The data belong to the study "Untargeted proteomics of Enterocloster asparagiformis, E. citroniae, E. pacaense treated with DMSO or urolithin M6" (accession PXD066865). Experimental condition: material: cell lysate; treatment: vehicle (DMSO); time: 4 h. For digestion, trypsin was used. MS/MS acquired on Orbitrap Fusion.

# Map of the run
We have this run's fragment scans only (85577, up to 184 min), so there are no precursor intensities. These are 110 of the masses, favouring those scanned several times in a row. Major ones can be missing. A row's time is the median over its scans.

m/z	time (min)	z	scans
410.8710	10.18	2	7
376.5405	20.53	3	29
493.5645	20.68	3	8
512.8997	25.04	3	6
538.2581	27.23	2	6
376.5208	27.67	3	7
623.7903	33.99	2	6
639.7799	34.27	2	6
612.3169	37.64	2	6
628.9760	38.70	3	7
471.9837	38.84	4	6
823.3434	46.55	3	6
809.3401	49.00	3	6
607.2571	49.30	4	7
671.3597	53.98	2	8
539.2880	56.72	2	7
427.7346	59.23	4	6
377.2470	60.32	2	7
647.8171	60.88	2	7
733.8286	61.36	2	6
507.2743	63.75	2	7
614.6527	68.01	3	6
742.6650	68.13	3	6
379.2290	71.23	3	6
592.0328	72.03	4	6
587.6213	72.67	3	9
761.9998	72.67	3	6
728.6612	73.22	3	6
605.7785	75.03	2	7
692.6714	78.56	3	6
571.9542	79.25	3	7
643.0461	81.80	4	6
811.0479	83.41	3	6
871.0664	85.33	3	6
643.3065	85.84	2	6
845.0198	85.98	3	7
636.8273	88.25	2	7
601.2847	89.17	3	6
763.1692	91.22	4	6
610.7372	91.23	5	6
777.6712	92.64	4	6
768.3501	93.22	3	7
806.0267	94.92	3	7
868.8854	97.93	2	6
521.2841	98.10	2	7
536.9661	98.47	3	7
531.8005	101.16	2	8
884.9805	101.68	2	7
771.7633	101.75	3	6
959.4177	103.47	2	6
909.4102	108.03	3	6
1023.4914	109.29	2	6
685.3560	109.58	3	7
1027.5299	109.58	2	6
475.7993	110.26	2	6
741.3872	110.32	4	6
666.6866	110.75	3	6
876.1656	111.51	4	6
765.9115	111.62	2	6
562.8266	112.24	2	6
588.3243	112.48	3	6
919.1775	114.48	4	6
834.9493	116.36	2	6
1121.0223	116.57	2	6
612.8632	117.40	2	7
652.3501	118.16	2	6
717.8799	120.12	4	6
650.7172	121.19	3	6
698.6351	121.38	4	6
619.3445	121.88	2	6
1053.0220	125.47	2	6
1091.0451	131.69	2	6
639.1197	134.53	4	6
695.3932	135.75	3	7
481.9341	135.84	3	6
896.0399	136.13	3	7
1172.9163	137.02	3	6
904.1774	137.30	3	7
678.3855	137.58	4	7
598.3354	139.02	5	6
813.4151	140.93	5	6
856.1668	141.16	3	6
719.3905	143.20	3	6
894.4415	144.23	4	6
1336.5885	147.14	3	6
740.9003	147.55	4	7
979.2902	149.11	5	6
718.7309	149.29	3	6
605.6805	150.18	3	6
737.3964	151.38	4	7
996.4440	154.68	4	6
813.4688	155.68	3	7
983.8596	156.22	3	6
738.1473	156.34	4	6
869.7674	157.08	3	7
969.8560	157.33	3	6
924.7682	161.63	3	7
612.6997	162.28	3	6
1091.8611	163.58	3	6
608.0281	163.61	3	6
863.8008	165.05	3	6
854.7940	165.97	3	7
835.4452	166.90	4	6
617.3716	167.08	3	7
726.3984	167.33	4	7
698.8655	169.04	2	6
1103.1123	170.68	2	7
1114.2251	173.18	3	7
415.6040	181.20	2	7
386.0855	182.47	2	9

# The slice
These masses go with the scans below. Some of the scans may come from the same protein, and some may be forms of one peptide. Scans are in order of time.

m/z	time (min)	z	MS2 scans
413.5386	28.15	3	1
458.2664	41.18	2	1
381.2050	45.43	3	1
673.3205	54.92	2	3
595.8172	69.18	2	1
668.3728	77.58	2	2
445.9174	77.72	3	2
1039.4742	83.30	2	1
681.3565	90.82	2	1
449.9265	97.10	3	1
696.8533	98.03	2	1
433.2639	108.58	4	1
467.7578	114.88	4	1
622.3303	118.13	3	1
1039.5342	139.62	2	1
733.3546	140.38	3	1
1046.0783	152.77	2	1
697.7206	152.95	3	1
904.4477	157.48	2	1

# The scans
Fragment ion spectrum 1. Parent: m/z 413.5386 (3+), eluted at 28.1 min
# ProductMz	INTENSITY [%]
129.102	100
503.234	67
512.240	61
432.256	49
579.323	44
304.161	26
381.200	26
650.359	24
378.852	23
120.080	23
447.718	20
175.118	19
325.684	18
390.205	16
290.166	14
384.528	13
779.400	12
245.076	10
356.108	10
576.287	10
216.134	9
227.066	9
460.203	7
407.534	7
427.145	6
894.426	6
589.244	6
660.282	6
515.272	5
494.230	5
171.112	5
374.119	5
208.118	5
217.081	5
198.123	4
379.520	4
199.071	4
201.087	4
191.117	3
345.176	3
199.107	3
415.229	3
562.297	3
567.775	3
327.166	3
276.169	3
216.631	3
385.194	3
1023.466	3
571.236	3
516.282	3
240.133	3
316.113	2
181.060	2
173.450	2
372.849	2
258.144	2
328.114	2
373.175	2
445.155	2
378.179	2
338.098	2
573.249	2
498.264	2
Suggested sequence: SKEDEAFKER
Chance of being right: 0.99
Not ruled out: none found
Protein: Arginine--tRNA ligase (argS, A0A3E2VFR1, Enterocloster citroniae)
Labelled peaks: 175.118 y1, 304.161 y2, 432.256 y3, 216.631 y3++, 579.323 y4, 290.166 y4++, 650.359 y5, 325.684 y5++, 779.400 y6, 390.205 y6++, 894.426 y7, 447.718 y7++, 1023.466 y8, 512.240 y8++, 576.287 y9++, 384.528 y9+++, 216.134 b2, 345.176 b3, 460.203 b4, 589.244 b5, 660.282 b6, 415.229 y3-NH3, 208.118 y3-NH3++, 562.297 y4-NH3, 381.200 y6-H2O++, 503.234 y8-H2O++, 567.775 y9-NH3++, 198.123 b2-H2O, 199.107 b2-NH3, 327.166 b3-H2O, 571.236 b5-H2O, 407.534 precursor-H2O+++, 201.087 internal EA, 217.081 internal ED-CO, 227.066 internal ED-H2O, 240.133 internal KE-H2O, 245.076 internal ED, 258.144 internal KE, 276.169 internal FK, 316.113 internal DEA, 356.108 internal EDE-H2O, 374.119 internal EDE, 445.155 internal EDEA, 120.080 imm(F)

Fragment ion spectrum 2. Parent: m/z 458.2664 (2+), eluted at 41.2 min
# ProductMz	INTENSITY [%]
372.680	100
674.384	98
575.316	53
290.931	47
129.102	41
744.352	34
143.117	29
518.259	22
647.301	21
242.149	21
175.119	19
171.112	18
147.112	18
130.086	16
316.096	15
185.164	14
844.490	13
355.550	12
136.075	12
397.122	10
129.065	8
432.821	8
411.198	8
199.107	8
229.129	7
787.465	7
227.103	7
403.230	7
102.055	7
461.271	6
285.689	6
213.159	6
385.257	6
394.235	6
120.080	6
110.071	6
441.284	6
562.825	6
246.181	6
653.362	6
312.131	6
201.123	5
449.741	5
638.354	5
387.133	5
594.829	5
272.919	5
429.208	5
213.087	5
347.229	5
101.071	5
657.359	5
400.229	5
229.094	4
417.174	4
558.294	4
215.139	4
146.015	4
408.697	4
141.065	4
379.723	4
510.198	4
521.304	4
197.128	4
Suggested sequence: AGIVNNTVK
Chance of being right: 0.99
Not ruled out: none found
Protein: Trk system potassium uptake protein TrkA (CLOSTASPAR_05955, C0D9K5, [Clostridium] asparagiforme)
Labelled peaks: 147.112 y1, 246.181 y2, 347.229 y3, 461.271 y4, 575.316 y5, 674.384 y6, 787.465 y7, 394.235 y7++, 844.490 y8, 129.065 b2, 242.149 b3, 129.102 y1-H2O, 130.086 y1-NH3, 558.294 y5-NH3, 657.359 y6-NH3, 101.071 a2, 429.208 internal VNNT

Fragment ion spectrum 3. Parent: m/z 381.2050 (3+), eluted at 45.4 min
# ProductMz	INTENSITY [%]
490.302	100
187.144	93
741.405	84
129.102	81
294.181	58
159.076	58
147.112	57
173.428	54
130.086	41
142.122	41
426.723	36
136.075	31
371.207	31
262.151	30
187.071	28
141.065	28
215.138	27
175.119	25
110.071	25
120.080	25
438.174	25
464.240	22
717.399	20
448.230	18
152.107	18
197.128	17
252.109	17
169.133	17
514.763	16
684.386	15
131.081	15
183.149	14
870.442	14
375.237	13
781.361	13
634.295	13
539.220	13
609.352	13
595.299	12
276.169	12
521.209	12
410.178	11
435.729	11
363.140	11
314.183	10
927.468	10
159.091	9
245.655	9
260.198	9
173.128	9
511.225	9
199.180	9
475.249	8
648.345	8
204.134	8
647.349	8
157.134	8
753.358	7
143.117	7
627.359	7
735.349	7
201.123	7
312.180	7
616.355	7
Suggested sequence: LTGEGGHPVFK
Chance of being right: 0.99
Not ruled out: none found
Protein: Arginine--tRNA ligase (argS, A0A3E2VFR1, Enterocloster citroniae)
Labelled peaks: 147.112 y1, 294.181 y2, 197.128 y3++, 490.302 y4, 245.655 y4++, 627.359 y5, 314.183 y5++, 684.386 y6, 741.405 y7, 371.207 y7++, 870.442 y8, 435.729 y8++, 927.468 y9, 464.240 y9++, 514.763 y10++, 215.138 b2, 129.102 y1-H2O, 130.086 y1-NH3, 276.169 y2-H2O, 375.237 y3-H2O, 426.723 y8-H2O++, 634.295 b7-H2O, 187.144 a2, 131.081 internal TG-CO, 141.065 internal TG-H2O, 159.076 internal TG, 187.071 internal GE, 252.109 internal GGH, 110.071 imm(H), 120.080 imm(F)

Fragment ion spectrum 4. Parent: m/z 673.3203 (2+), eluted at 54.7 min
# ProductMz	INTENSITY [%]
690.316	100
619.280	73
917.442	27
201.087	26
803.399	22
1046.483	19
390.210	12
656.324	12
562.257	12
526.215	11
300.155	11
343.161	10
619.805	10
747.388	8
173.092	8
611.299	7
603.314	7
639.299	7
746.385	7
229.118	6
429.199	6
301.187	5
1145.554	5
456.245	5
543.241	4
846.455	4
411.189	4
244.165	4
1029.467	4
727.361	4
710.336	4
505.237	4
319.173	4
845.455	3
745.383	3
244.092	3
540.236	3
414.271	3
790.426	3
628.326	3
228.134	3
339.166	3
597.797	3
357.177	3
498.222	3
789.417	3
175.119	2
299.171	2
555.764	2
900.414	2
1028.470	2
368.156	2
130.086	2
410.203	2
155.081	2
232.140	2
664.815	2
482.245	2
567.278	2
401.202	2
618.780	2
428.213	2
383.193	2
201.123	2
Suggested sequence: AEVENLAGGDASGR
Chance of being right: 0.99
Not ruled out: none found
Protein: Kinase, PfkB family (CLOSTASPAR_05639, C0D8P0, [Clostridium] asparagiforme)
Labelled peaks: 175.119 y1, 232.140 y2, 319.173 y3, 390.210 y4, 505.237 y5, 562.257 y6, 619.280 y7, 690.316 y8, 803.399 y9, 917.442 y10, 1046.483 y11, 1145.554 y12, 201.087 b2, 300.155 b3, 429.199 b4, 543.241 b5, 656.324 b6, 727.361 b7, 900.414 y10-NH3, 1028.470 y11-H2O, 1029.467 y11-NH3, 411.189 b4-H2O, 526.215 b5-NH3, 639.299 b6-NH3, 710.336 b7-NH3, 173.092 a2, 401.202 a4, 628.326 a6, 201.123 internal EV-CO, 228.134 internal NL, 229.118 internal EV, 244.092 internal EN, 299.171 internal NLA, 339.166 internal ENL-H2O, 343.161 internal VEN, 357.177 internal ENL, 428.213 internal ENLA, 456.245 internal VENL

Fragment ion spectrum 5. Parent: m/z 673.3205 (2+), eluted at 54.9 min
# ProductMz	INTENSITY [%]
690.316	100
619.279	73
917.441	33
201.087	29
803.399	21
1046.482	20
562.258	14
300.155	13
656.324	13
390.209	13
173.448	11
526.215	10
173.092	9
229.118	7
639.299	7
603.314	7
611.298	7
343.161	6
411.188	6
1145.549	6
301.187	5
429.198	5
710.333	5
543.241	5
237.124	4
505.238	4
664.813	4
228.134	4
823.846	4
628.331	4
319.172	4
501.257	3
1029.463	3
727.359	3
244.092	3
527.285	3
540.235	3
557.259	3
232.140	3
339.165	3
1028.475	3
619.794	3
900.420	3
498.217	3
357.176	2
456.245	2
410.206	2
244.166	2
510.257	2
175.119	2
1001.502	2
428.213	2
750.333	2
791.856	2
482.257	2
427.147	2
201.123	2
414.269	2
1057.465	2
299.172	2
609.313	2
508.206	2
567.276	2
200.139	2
The same precursor as scan 4 and at about the same time. The peaks in common include that scan's y5, y6, y7, y8, y9, y10, y11 and y12.
Suggested sequence: AEVENLAGGDASGR
Chance of being right: 0.99
Not ruled out: none found
Protein: Kinase, PfkB family (CLOSTASPAR_05639, C0D8P0, [Clostridium] asparagiforme)
Labelled peaks: 175.119 y1, 232.140 y2, 319.172 y3, 390.209 y4, 505.238 y5, 562.258 y6, 619.279 y7, 690.316 y8, 803.399 y9, 917.441 y10, 1046.482 y11, 1145.549 y12, 201.087 b2, 300.155 b3, 429.198 b4, 543.241 b5, 656.324 b6, 727.359 b7, 900.420 y10-NH3, 1028.475 y11-H2O, 1029.463 y11-NH3, 411.188 b4-H2O, 526.215 b5-NH3, 639.299 b6-NH3, 710.333 b7-NH3, 173.092 a2, 628.331 a6, 664.813 precursor-NH3++, 200.139 internal NL-CO, 201.123 internal EV-CO, 228.134 internal NL, 229.118 internal EV, 244.092 internal EN, 299.172 internal NLA, 339.165 internal ENL-H2O, 343.161 internal VEN, 357.176 internal ENL, 428.213 internal ENLA, 456.245 internal VENL

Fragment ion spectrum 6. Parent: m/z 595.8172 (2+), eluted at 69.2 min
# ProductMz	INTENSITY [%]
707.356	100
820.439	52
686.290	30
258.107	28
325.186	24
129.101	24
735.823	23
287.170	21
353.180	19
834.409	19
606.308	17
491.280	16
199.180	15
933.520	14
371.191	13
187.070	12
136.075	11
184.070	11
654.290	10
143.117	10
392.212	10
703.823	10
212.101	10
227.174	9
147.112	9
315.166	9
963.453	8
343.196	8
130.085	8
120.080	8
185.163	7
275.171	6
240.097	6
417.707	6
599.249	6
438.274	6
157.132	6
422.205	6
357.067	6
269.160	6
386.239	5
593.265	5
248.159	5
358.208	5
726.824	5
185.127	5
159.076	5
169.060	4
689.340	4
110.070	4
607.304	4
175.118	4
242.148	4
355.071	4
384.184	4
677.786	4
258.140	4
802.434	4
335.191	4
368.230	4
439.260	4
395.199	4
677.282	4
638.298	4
Suggested sequence: EGALITDVGSTK
Chance of being right: 0.99
Not ruled out: none found
Protein: Prephenate dehydrogenase (CLOSTASPAR_05677, C0D8S8, [Clostridium] asparagiforme)
Labelled peaks: 147.112 y1, 248.159 y2, 335.191 y3, 392.212 y4, 491.280 y5, 606.308 y6, 707.356 y7, 820.439 y8, 933.520 y9, 187.070 b2, 258.107 b3, 371.191 b4, 129.101 y1-H2O, 130.085 y1-NH3, 689.340 y7-H2O, 802.434 y8-H2O, 169.060 b2-H2O, 240.097 b3-H2O, 353.180 b4-H2O, 159.076 a2, 343.196 a4, 157.132 internal AL-CO, 185.127 internal AL, 199.180 internal LI-CO, 227.174 internal LI, 242.148 internal GAL

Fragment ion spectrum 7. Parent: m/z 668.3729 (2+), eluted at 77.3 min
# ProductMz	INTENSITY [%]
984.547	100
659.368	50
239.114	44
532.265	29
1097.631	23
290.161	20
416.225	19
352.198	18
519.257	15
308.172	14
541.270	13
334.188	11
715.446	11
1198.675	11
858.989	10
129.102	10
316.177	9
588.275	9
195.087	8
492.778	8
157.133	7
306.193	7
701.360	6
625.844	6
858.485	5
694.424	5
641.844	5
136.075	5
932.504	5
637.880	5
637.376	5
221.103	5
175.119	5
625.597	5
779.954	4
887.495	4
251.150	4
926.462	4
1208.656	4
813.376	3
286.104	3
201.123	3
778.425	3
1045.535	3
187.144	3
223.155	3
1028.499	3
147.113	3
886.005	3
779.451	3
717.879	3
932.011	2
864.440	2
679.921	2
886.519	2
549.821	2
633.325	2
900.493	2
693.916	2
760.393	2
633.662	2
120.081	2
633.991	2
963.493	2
Suggested sequence: HTIPGDLNLVTR
Chance of being right: 0.99
Not ruled out: none found
Protein: Kinase, PfkB family (CLOSTASPAR_05639, C0D8P0, [Clostridium] asparagiforme)
Labelled peaks: 175.119 y1, 715.446 y6, 887.495 y8, 984.547 y9, 492.778 y9++, 1097.631 y10, 1198.675 y11, 239.114 b2, 352.198 b3, 221.103 b2-H2O, 334.188 b3-H2O, 659.368 precursor-H2O++, 201.123 internal VT

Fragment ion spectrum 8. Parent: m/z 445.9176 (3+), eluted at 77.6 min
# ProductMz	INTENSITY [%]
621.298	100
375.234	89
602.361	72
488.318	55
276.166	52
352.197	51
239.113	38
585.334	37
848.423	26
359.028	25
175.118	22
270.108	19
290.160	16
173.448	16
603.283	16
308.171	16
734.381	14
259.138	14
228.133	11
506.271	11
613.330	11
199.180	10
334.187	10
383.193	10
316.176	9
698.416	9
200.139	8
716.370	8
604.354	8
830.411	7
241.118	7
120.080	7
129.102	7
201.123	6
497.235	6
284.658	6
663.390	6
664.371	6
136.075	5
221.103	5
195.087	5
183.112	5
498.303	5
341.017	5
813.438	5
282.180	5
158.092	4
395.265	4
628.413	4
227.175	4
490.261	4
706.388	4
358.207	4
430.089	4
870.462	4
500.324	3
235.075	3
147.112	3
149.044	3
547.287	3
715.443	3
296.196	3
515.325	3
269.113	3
The same neutral mass as scan 7, in a different charge state and at about the same time. Recurring here: scan 7's b2, b3, y1 and y6.
Suggested sequence: HTIPGDLNLVTR
Chance of being right: 0.99
Not ruled out: none found
Protein: Kinase, PfkB family (CLOSTASPAR_05639, C0D8P0, [Clostridium] asparagiforme)
Labelled peaks: 175.118 y1, 276.166 y2, 375.234 y3, 488.318 y4, 602.361 y5, 715.443 y6, 239.113 b2, 352.197 b3, 506.271 b5, 621.298 b6, 734.381 b7, 848.423 b8, 158.092 y1-NH3, 259.138 y2-NH3, 358.207 y3-NH3, 585.334 y5-NH3, 698.416 y6-NH3, 813.438 y7-NH3, 870.462 y8-NH3, 221.103 b2-H2O, 334.187 b3-H2O, 603.283 b6-H2O, 716.370 b7-H2O, 830.411 b8-H2O, 706.388 a7, 183.112 internal VT-H2O, 200.139 internal LN-CO, 201.123 internal VT, 228.133 internal LN, 270.108 internal PGD, 383.193 internal IPGD, 497.235 internal PGDLN

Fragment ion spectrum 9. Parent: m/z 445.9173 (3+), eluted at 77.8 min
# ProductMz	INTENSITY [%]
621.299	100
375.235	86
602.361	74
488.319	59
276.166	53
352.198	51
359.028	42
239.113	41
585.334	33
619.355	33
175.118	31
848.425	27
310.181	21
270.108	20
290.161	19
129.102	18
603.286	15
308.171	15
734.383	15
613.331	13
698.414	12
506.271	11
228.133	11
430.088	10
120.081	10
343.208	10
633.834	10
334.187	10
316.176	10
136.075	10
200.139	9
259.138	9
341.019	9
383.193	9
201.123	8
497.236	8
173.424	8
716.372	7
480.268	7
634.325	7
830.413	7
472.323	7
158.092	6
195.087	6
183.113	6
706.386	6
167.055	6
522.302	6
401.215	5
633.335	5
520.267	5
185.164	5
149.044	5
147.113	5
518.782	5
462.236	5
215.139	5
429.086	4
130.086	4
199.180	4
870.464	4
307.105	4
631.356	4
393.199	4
Same precursor as scan 8 and at about the same time. Recurring here: that scan's b6, b7, b8, y1, y2, y3, y4 and y5.
Suggested sequence: HTIPGDLNLVTR
Chance of being right: 0.99
Not ruled out: none found
Protein: Kinase, PfkB family (CLOSTASPAR_05639, C0D8P0, [Clostridium] asparagiforme)
Labelled peaks: 175.118 y1, 276.166 y2, 375.235 y3, 488.319 y4, 602.361 y5, 239.113 b2, 352.198 b3, 506.271 b5, 621.299 b6, 734.383 b7, 848.425 b8, 158.092 y1-NH3, 259.138 y2-NH3, 585.334 y5-NH3, 698.414 y6-NH3, 870.464 y8-NH3, 334.187 b3-H2O, 603.286 b6-H2O, 716.372 b7-H2O, 830.413 b8-H2O, 706.386 a7, 183.113 internal VT-H2O, 200.139 internal LN-CO, 201.123 internal VT, 215.139 internal TI, 228.133 internal LN, 270.108 internal PGD, 383.193 internal IPGD, 497.236 internal PGDLN

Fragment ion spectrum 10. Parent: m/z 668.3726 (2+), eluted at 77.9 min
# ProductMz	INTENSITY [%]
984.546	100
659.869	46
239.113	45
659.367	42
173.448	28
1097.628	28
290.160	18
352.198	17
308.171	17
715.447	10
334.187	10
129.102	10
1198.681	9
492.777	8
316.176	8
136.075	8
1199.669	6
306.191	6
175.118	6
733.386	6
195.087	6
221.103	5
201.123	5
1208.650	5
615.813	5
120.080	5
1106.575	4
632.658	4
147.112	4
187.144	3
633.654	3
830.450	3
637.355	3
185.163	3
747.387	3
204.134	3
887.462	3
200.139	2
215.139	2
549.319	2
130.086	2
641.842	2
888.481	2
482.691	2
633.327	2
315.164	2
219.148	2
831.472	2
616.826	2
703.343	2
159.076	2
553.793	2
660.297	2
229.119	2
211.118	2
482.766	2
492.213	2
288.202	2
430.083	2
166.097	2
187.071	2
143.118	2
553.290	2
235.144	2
The same neutral mass as scan 8, at another charge and at about the same time. The peaks in common include scan 8's b2, b3, y1 and y6.
Suggested sequence: HTIPGDLNLVTR
Chance of being right: 0.90
Not ruled out: none found
Protein: Kinase, PfkB family (CLOSTASPAR_05639, C0D8P0, [Clostridium] asparagiforme)
Labelled peaks: 175.118 y1, 715.447 y6, 984.546 y9, 492.777 y9++, 1097.628 y10, 549.319 y10++, 1198.681 y11, 239.113 b2, 352.198 b3, 221.103 b2-H2O, 334.187 b3-H2O, 211.118 a2, 659.367 precursor-H2O++, 187.144 internal TI-CO, 201.123 internal VT, 215.139 internal TI, 229.119 internal DL, 659.869 precursor-H2O++ M+1

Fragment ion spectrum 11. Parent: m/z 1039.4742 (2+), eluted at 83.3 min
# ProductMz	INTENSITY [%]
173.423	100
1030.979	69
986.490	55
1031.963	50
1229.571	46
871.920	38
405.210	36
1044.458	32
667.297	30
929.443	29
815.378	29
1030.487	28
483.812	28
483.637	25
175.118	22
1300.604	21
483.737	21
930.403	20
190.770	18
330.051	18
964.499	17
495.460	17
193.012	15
Suggested sequence: YGDLSNQAGKDYVFDTER
Chance of being right: 0.99
Not ruled out: none found
Protein: Arginine--tRNA ligase (argS, A0A3E2VFR1, Enterocloster citroniae)
Labelled peaks: 175.118 y1, 405.210 y3, 667.297 y5, 929.443 y7, 1044.458 y8, 1229.571 y10, 1300.604 y11, 815.378 y14++, 871.920 y15++, 1030.487 precursor-H2O++, 1030.979 precursor-NH3++

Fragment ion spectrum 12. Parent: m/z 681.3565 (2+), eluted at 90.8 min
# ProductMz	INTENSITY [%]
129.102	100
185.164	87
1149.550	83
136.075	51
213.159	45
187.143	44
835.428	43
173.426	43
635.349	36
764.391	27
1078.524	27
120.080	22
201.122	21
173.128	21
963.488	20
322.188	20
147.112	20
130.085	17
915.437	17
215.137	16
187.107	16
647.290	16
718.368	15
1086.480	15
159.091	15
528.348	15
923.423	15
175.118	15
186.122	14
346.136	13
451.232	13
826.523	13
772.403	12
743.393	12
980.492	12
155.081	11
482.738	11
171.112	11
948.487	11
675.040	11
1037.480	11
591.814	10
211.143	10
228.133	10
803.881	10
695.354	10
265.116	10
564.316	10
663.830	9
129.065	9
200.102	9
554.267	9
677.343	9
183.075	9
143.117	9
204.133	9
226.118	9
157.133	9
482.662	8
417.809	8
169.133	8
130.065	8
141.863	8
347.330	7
Suggested sequence: IVADQAEALEFR
Chance of being right: 0.99
Not ruled out: none found
Protein: Trk system potassium uptake protein TrkA (CLOSTASPAR_05955, C0D9K5, [Clostridium] asparagiforme)
Labelled peaks: 175.118 y1, 322.188 y2, 451.232 y3, 564.316 y4, 635.349 y5, 764.391 y6, 835.428 y7, 963.488 y8, 1078.524 y9, 1149.550 y10, 213.159 b2, 185.164 a2, 120.080 imm(F)

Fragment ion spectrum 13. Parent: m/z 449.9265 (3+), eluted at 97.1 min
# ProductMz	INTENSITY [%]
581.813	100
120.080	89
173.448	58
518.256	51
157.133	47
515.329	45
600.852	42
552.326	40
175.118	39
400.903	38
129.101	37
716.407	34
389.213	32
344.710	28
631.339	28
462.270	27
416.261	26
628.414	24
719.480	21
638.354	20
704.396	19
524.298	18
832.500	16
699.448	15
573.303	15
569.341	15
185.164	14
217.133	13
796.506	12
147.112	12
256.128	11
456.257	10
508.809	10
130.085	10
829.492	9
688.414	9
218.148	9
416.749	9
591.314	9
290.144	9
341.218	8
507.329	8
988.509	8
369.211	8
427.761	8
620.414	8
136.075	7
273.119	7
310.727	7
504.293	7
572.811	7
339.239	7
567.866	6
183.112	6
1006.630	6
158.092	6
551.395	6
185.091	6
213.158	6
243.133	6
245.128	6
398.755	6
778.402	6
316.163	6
Suggested sequence: FPSAIKIEPFAK
Chance of being right: 0.99
Not ruled out: none found
Protein: Trk system potassium uptake protein TrkA (CLOSTASPAR_05955, C0D9K5, [Clostridium] asparagiforme)
Labelled peaks: 147.112 y1, 218.148 y2, 183.112 y3++, 462.270 y4, 591.314 y5, 704.396 y6, 416.749 y7++, 508.809 y9++, 552.326 y10++, 600.852 y11++, 400.903 y11+++, 245.128 b2, 129.101 y1-H2O, 130.085 y1-NH3, 573.303 y5-H2O, 217.133 a2, 256.128 internal PSA, 316.163 internal PFA, 369.211 internal PSAI, 120.080 imm(F)
Likely co-fragmented peptide: AIDRLFLEVDR (3+), giving 175.118 y1, 290.144 y2, 389.213 y3, 456.257 b4, 518.256 y4, 569.341 b5, 631.339 y5, 716.407 b6, 829.492 b7

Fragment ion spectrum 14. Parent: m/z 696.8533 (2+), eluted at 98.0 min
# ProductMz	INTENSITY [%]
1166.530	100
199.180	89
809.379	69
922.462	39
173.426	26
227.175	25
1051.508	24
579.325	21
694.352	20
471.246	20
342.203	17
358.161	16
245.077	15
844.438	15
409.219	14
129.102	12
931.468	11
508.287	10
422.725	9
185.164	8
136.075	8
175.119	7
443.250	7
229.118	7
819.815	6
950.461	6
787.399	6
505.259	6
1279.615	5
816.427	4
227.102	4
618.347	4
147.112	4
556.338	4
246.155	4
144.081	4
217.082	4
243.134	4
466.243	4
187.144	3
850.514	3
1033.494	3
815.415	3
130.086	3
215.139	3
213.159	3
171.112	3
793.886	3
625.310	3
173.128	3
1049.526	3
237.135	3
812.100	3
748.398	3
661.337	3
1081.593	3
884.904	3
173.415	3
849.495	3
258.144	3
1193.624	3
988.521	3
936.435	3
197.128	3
Suggested sequence: LIDEIDDAVYAR
Chance of being right: 0.99
Not ruled out: none found
Protein: Arginine--tRNA ligase (argS, A0A3E2VFR1, Enterocloster citroniae)
Labelled peaks: 175.119 y1, 246.155 y2, 409.219 y3, 508.287 y4, 579.325 y5, 694.352 y6, 809.379 y7, 922.462 y8, 1051.508 y9, 1166.530 y10, 1279.615 y11, 227.175 b2, 342.203 b3, 471.246 b4, 1033.494 y9-H2O, 199.180 a2, 443.250 a4, 171.112 internal AV, 215.139 internal EI-CO, 217.082 internal DE-CO, 229.118 internal ID, 243.134 internal EI, 245.077 internal DE, 358.161 internal IDE, 136.075 imm(Y)

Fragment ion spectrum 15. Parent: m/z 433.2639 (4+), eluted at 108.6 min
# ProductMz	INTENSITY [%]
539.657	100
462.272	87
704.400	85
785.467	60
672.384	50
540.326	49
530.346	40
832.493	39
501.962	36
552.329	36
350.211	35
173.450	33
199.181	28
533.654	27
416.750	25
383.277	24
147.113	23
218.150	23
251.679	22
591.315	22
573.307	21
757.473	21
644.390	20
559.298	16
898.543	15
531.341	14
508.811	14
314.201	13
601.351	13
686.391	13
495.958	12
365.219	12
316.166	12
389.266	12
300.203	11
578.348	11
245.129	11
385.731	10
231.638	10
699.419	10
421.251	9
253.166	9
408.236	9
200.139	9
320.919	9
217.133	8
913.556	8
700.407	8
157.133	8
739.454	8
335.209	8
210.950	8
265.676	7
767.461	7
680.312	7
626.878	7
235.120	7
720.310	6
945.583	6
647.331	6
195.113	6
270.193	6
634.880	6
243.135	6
Relative to scan 13, the neutral mass is about 382.27 Da heavier. Shared peaks include that scan's y1, y2, y4, y5, y6, y7++, y9++ and y10++.
Suggested sequence: LLRFPSAIKIEPFAK
Chance of being right: 0.99
Not ruled out: none found
Protein: Trk system potassium uptake protein TrkA (CLOSTASPAR_05955, C0D9K5, [Clostridium] asparagiforme)
Labelled peaks: 147.113 y1, 218.150 y2, 365.219 y3, 462.272 y4, 231.638 y4++, 591.315 y5, 704.400 y6, 832.493 y7, 416.750 y7++, 945.583 y8, 508.811 y9++, 552.329 y10++, 501.962 y13+++, 539.657 y14+++, 383.277 b3, 530.346 b4, 265.676 b4++, 314.201 b5++, 785.467 b7, 200.139 y2-H2O, 573.307 y5-H2O, 686.391 y6-H2O, 408.236 y7-NH3++, 767.461 b7-H2O, 199.181 a2, 757.473 a7, 217.133 internal FP-CO, 243.135 internal IE, 245.129 internal FP, 270.193 internal LR, 316.166 internal PFA

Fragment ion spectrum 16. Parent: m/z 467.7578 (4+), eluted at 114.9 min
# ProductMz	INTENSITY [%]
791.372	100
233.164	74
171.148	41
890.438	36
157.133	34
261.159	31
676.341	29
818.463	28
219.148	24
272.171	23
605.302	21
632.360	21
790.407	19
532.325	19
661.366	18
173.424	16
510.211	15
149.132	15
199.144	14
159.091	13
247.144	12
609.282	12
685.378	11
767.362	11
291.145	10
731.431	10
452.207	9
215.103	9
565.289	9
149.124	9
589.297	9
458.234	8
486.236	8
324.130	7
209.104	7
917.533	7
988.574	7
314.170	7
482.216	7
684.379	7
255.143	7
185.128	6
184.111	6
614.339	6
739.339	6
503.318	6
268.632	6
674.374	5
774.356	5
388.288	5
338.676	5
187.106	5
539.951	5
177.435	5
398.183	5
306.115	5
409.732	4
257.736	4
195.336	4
Suggested sequence: AIWQHIMAVSVEDLKK
Chance of being right: 0.99
Not ruled out: none found
Protein: Arginine--tRNA ligase (argS, A0A3E2VFR1, Enterocloster citroniae)
Labelled peaks: 388.288 y3, 503.318 y4, 632.360 y5, 731.431 y6, 818.463 y7, 409.732 y7++, 917.533 y8, 988.574 y9, 685.378 y12++, 185.128 b2, 614.339 y5-H2O, 157.133 a2, 159.091 imm(W)
Likely co-fragmented peptide: HADWVEEFLPR (3+), giving 209.104 b2, 272.171 y2, 324.130 b3, 510.211 b4, 532.325 y4, 661.366 y5, 790.407 y6

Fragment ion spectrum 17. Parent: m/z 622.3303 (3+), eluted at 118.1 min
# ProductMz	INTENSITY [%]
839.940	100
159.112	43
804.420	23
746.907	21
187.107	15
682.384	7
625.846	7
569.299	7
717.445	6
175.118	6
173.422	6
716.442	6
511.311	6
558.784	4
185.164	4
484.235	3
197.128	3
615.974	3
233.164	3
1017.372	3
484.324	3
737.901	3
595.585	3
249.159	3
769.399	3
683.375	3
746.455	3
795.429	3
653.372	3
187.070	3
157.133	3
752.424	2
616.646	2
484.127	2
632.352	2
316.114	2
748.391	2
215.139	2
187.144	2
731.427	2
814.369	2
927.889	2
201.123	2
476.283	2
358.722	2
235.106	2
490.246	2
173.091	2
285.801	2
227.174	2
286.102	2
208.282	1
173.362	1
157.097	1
Suggested sequence: SVADEINDRIYLLTSR
Chance of being right: 0.99
Not ruled out: none found
Protein: Putative ATP synthase, subunit C (CLOSTASPAR_06658, C0DBK3, [Clostridium] asparagiforme)
Labelled peaks: 175.118 y1, 476.283 y4, 752.424 y6, 511.311 y8++, 625.846 y10++, 682.384 y11++, 746.907 y12++, 804.420 y13++, 839.940 y14++, 187.107 b2, 737.901 y12-H2O++, 159.112 a2, 616.646 precursor-NH3+++, 187.070 internal AD, 187.144 internal LT-CO, 197.128 internal LT-H2O, 215.139 internal LT, 227.174 internal LL, 316.114 internal ADE

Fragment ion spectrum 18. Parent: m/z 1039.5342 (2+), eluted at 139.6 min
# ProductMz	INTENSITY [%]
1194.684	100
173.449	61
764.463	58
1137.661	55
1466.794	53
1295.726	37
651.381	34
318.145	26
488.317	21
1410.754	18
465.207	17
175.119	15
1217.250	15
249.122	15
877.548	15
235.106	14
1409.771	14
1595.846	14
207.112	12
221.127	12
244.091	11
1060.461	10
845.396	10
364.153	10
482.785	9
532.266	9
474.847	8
Suggested sequence: FTSFEGNTGPYILYTIVR
Chance of being right: 0.99
Not ruled out: none found
Protein: Arginine--tRNA ligase (argS, A0A3E2VFR1, Enterocloster citroniae)
Labelled peaks: 175.119 y1, 488.317 y4, 651.381 y5, 764.463 y6, 877.548 y7, 1137.661 y9, 1194.684 y10, 1295.726 y11, 1409.771 y12, 1466.794 y13, 1595.846 y14, 249.122 b2, 318.145 b3-H2O, 465.207 b4-H2O, 221.127 a2, 207.112 internal SF-CO, 235.106 internal SF

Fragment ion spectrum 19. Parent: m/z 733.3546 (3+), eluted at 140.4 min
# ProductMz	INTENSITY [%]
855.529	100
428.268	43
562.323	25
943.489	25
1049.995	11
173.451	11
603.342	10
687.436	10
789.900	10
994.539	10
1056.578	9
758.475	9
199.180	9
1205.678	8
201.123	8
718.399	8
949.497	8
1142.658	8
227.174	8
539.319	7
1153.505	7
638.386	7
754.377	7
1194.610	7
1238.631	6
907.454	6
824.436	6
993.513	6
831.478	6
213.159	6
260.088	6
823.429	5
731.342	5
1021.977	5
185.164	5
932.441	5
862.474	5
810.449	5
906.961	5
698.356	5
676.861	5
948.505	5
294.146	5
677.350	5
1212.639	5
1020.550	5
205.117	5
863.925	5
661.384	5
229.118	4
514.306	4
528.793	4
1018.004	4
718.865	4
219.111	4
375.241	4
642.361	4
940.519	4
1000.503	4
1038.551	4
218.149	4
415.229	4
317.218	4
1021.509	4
Suggested sequence: VGGGDSFAAGLIC[+58.0055]GLLDGKDM[+15.9949]K
Chance of being right: 0.90
Not ruled out: none found
Protein: Kinase, PfkB family (CLOSTASPAR_05639, C0D8P0, [Clostridium] asparagiforme)
Labelled peaks: 294.146 y2, 1153.505 y10, 718.865 y13++, 754.377 y14++, 789.900 y15++, 906.961 y17++, 1049.995 y21++, 932.441 b11
Likely co-fragmented peptide: VLMGIQSVDISSLPAGSILVAK (3+), giving 213.159 b2, 218.149 y2, 317.218 y3, 514.306 b5, 642.361 b6, 687.436 y7, 758.475 y8, 855.529 y9, 943.489 b9, 1056.578 b10

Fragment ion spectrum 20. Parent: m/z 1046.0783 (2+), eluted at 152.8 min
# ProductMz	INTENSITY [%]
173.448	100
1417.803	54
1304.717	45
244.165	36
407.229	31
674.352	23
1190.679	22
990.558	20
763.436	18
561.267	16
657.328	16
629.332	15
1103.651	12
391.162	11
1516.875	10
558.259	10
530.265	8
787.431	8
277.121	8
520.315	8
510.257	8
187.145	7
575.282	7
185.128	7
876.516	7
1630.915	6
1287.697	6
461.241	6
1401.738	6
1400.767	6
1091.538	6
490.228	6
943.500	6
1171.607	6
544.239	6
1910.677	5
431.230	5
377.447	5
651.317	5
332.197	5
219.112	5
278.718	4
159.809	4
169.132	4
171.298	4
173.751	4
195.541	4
Suggested sequence: IAFENVINSLNLGSVIYPK
Chance of being right: 0.99
Not ruled out: none found
Protein: Trk system potassium uptake protein TrkA (CLOSTASPAR_05955, C0D9K5, [Clostridium] asparagiforme)
Labelled peaks: 244.165 y2, 407.229 y3, 520.315 y4, 763.436 y7, 876.516 y8, 990.558 y9, 1103.651 y10, 1190.679 y11, 1304.717 y12, 1417.803 y13, 1516.875 y14, 1630.915 y15, 185.128 b2, 332.197 b3, 461.241 b4, 575.282 b5, 674.352 b6, 787.431 b7, 1287.697 y12-NH3, 1400.767 y13-NH3, 558.259 b5-NH3, 657.328 b6-NH3, 219.112 internal AF, 277.121 internal FE, 391.162 internal FEN, 490.228 internal FENV

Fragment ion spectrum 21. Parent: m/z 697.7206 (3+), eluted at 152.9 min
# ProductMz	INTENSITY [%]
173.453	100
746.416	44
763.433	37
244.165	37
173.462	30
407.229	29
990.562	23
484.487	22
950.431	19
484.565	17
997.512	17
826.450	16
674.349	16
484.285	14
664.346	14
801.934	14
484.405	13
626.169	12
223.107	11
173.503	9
The same neutral mass as scan 20, at another charge and at about the same time. Shared peaks include that scan's b6, y2, y3, y7 and y9.
Suggested sequence: IAFENVINSLNLGSVIYPK
Chance of being right: 0.90
Not ruled out: none found
Protein: Trk system potassium uptake protein TrkA (CLOSTASPAR_05955, C0D9K5, [Clostridium] asparagiforme)
Labelled peaks: 244.165 y2, 407.229 y3, 763.433 y7, 990.562 y9, 674.349 b6

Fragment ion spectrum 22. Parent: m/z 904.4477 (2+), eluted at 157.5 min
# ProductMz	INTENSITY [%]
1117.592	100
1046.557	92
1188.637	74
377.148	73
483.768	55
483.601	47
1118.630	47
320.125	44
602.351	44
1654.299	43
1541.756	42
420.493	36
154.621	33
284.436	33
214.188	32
Suggested sequence: VGGGDSFAAGLIC[+58.0055]GLLDGK
Chance of being right: 0.60
Not ruled out: none found
Protein: Kinase, PfkB family (CLOSTASPAR_05639, C0D8P0, [Clostridium] asparagiforme), if the peptide is right
Labelled peaks: 602.351 y6, 1046.557 y10, 1117.592 y11, 1188.637 y12

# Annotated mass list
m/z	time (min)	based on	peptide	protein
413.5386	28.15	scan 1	SKEDEAFKER	argS
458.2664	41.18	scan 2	AGIVNNTVK	Trk system potassium uptake protein TrkA (C0D9K5)
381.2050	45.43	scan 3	LTGEGGHPVFK	argS
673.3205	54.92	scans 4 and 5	AEVENLAGGDASGR	Kinase, PfkB family (C0D8P0)
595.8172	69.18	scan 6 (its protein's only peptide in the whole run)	EGALITDVGSTK	Prephenate dehydrogenase (C0D8S8) (rests on one peptide)
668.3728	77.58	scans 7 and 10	HTIPGDLNLVTR	Kinase, PfkB family (C0D8P0)
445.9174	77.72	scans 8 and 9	HTIPGDLNLVTR	Kinase, PfkB family (C0D8P0)
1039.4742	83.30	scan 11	YGDLSNQAGKDYVFDTER	argS
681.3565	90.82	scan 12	IVADQAEALEFR	Trk system potassium uptake protein TrkA (C0D9K5)
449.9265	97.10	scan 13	FPSAIKIEPFAK	Trk system potassium uptake protein TrkA (C0D9K5)
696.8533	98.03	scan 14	LIDEIDDAVYAR	argS
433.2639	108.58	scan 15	LLRFPSAIKIEPFAK	Trk system potassium uptake protein TrkA (C0D9K5)
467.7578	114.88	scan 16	AIWQHIMAVSVEDLKK	argS
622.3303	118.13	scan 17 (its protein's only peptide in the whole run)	SVADEINDRIYLLTSR	Putative ATP synthase, subunit C (C0DBK3) (rests on one peptide)
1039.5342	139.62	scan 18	FTSFEGNTGPYILYTIVR	argS
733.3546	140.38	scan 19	VGGGDSFAAGLIC[+58.0055]GLLDGKDM[+15.9949]K	Kinase, PfkB family (C0D8P0)
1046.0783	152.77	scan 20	IAFENVINSLNLGSVIYPK	Trk system potassium uptake protein TrkA (C0D9K5)
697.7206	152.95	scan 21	IAFENVINSLNLGSVIYPK	Trk system potassium uptake protein TrkA (C0D9K5)
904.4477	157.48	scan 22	VGGGDSFAAGLIC[+58.0055]GLLDGK (uncertain)	Kinase, PfkB family (C0D8P0), if the peptide is right

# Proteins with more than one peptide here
- Scans 1, 3, 11, 14, 16 and 18: 6 peptides of Arginine--tRNA ligase (argS, A0A3E2VFR1, Enterocloster citroniae). These scans cover residues 66-76, 217-226, 243-258, 407-418 and 444-479 of its 595 residues.
- Scans 2, 12, 13, 15, 20 and 21: 5 peptides of Trk system potassium uptake protein TrkA (CLOSTASPAR_05955, C0D9K5, [Clostridium] asparagiforme). These scans cover residues 133-147, 221-229, 330-348 and 376-387 of its 451 residues.
- Scans 4, 5, 7, 8, 9, 10 and 19: 3 peptides of Kinase, PfkB family (CLOSTASPAR_05639, C0D8P0, [Clostridium] asparagiforme). These scans cover residues 280-301 and 315-340 of its 343 residues. Scan 22 may belong here too.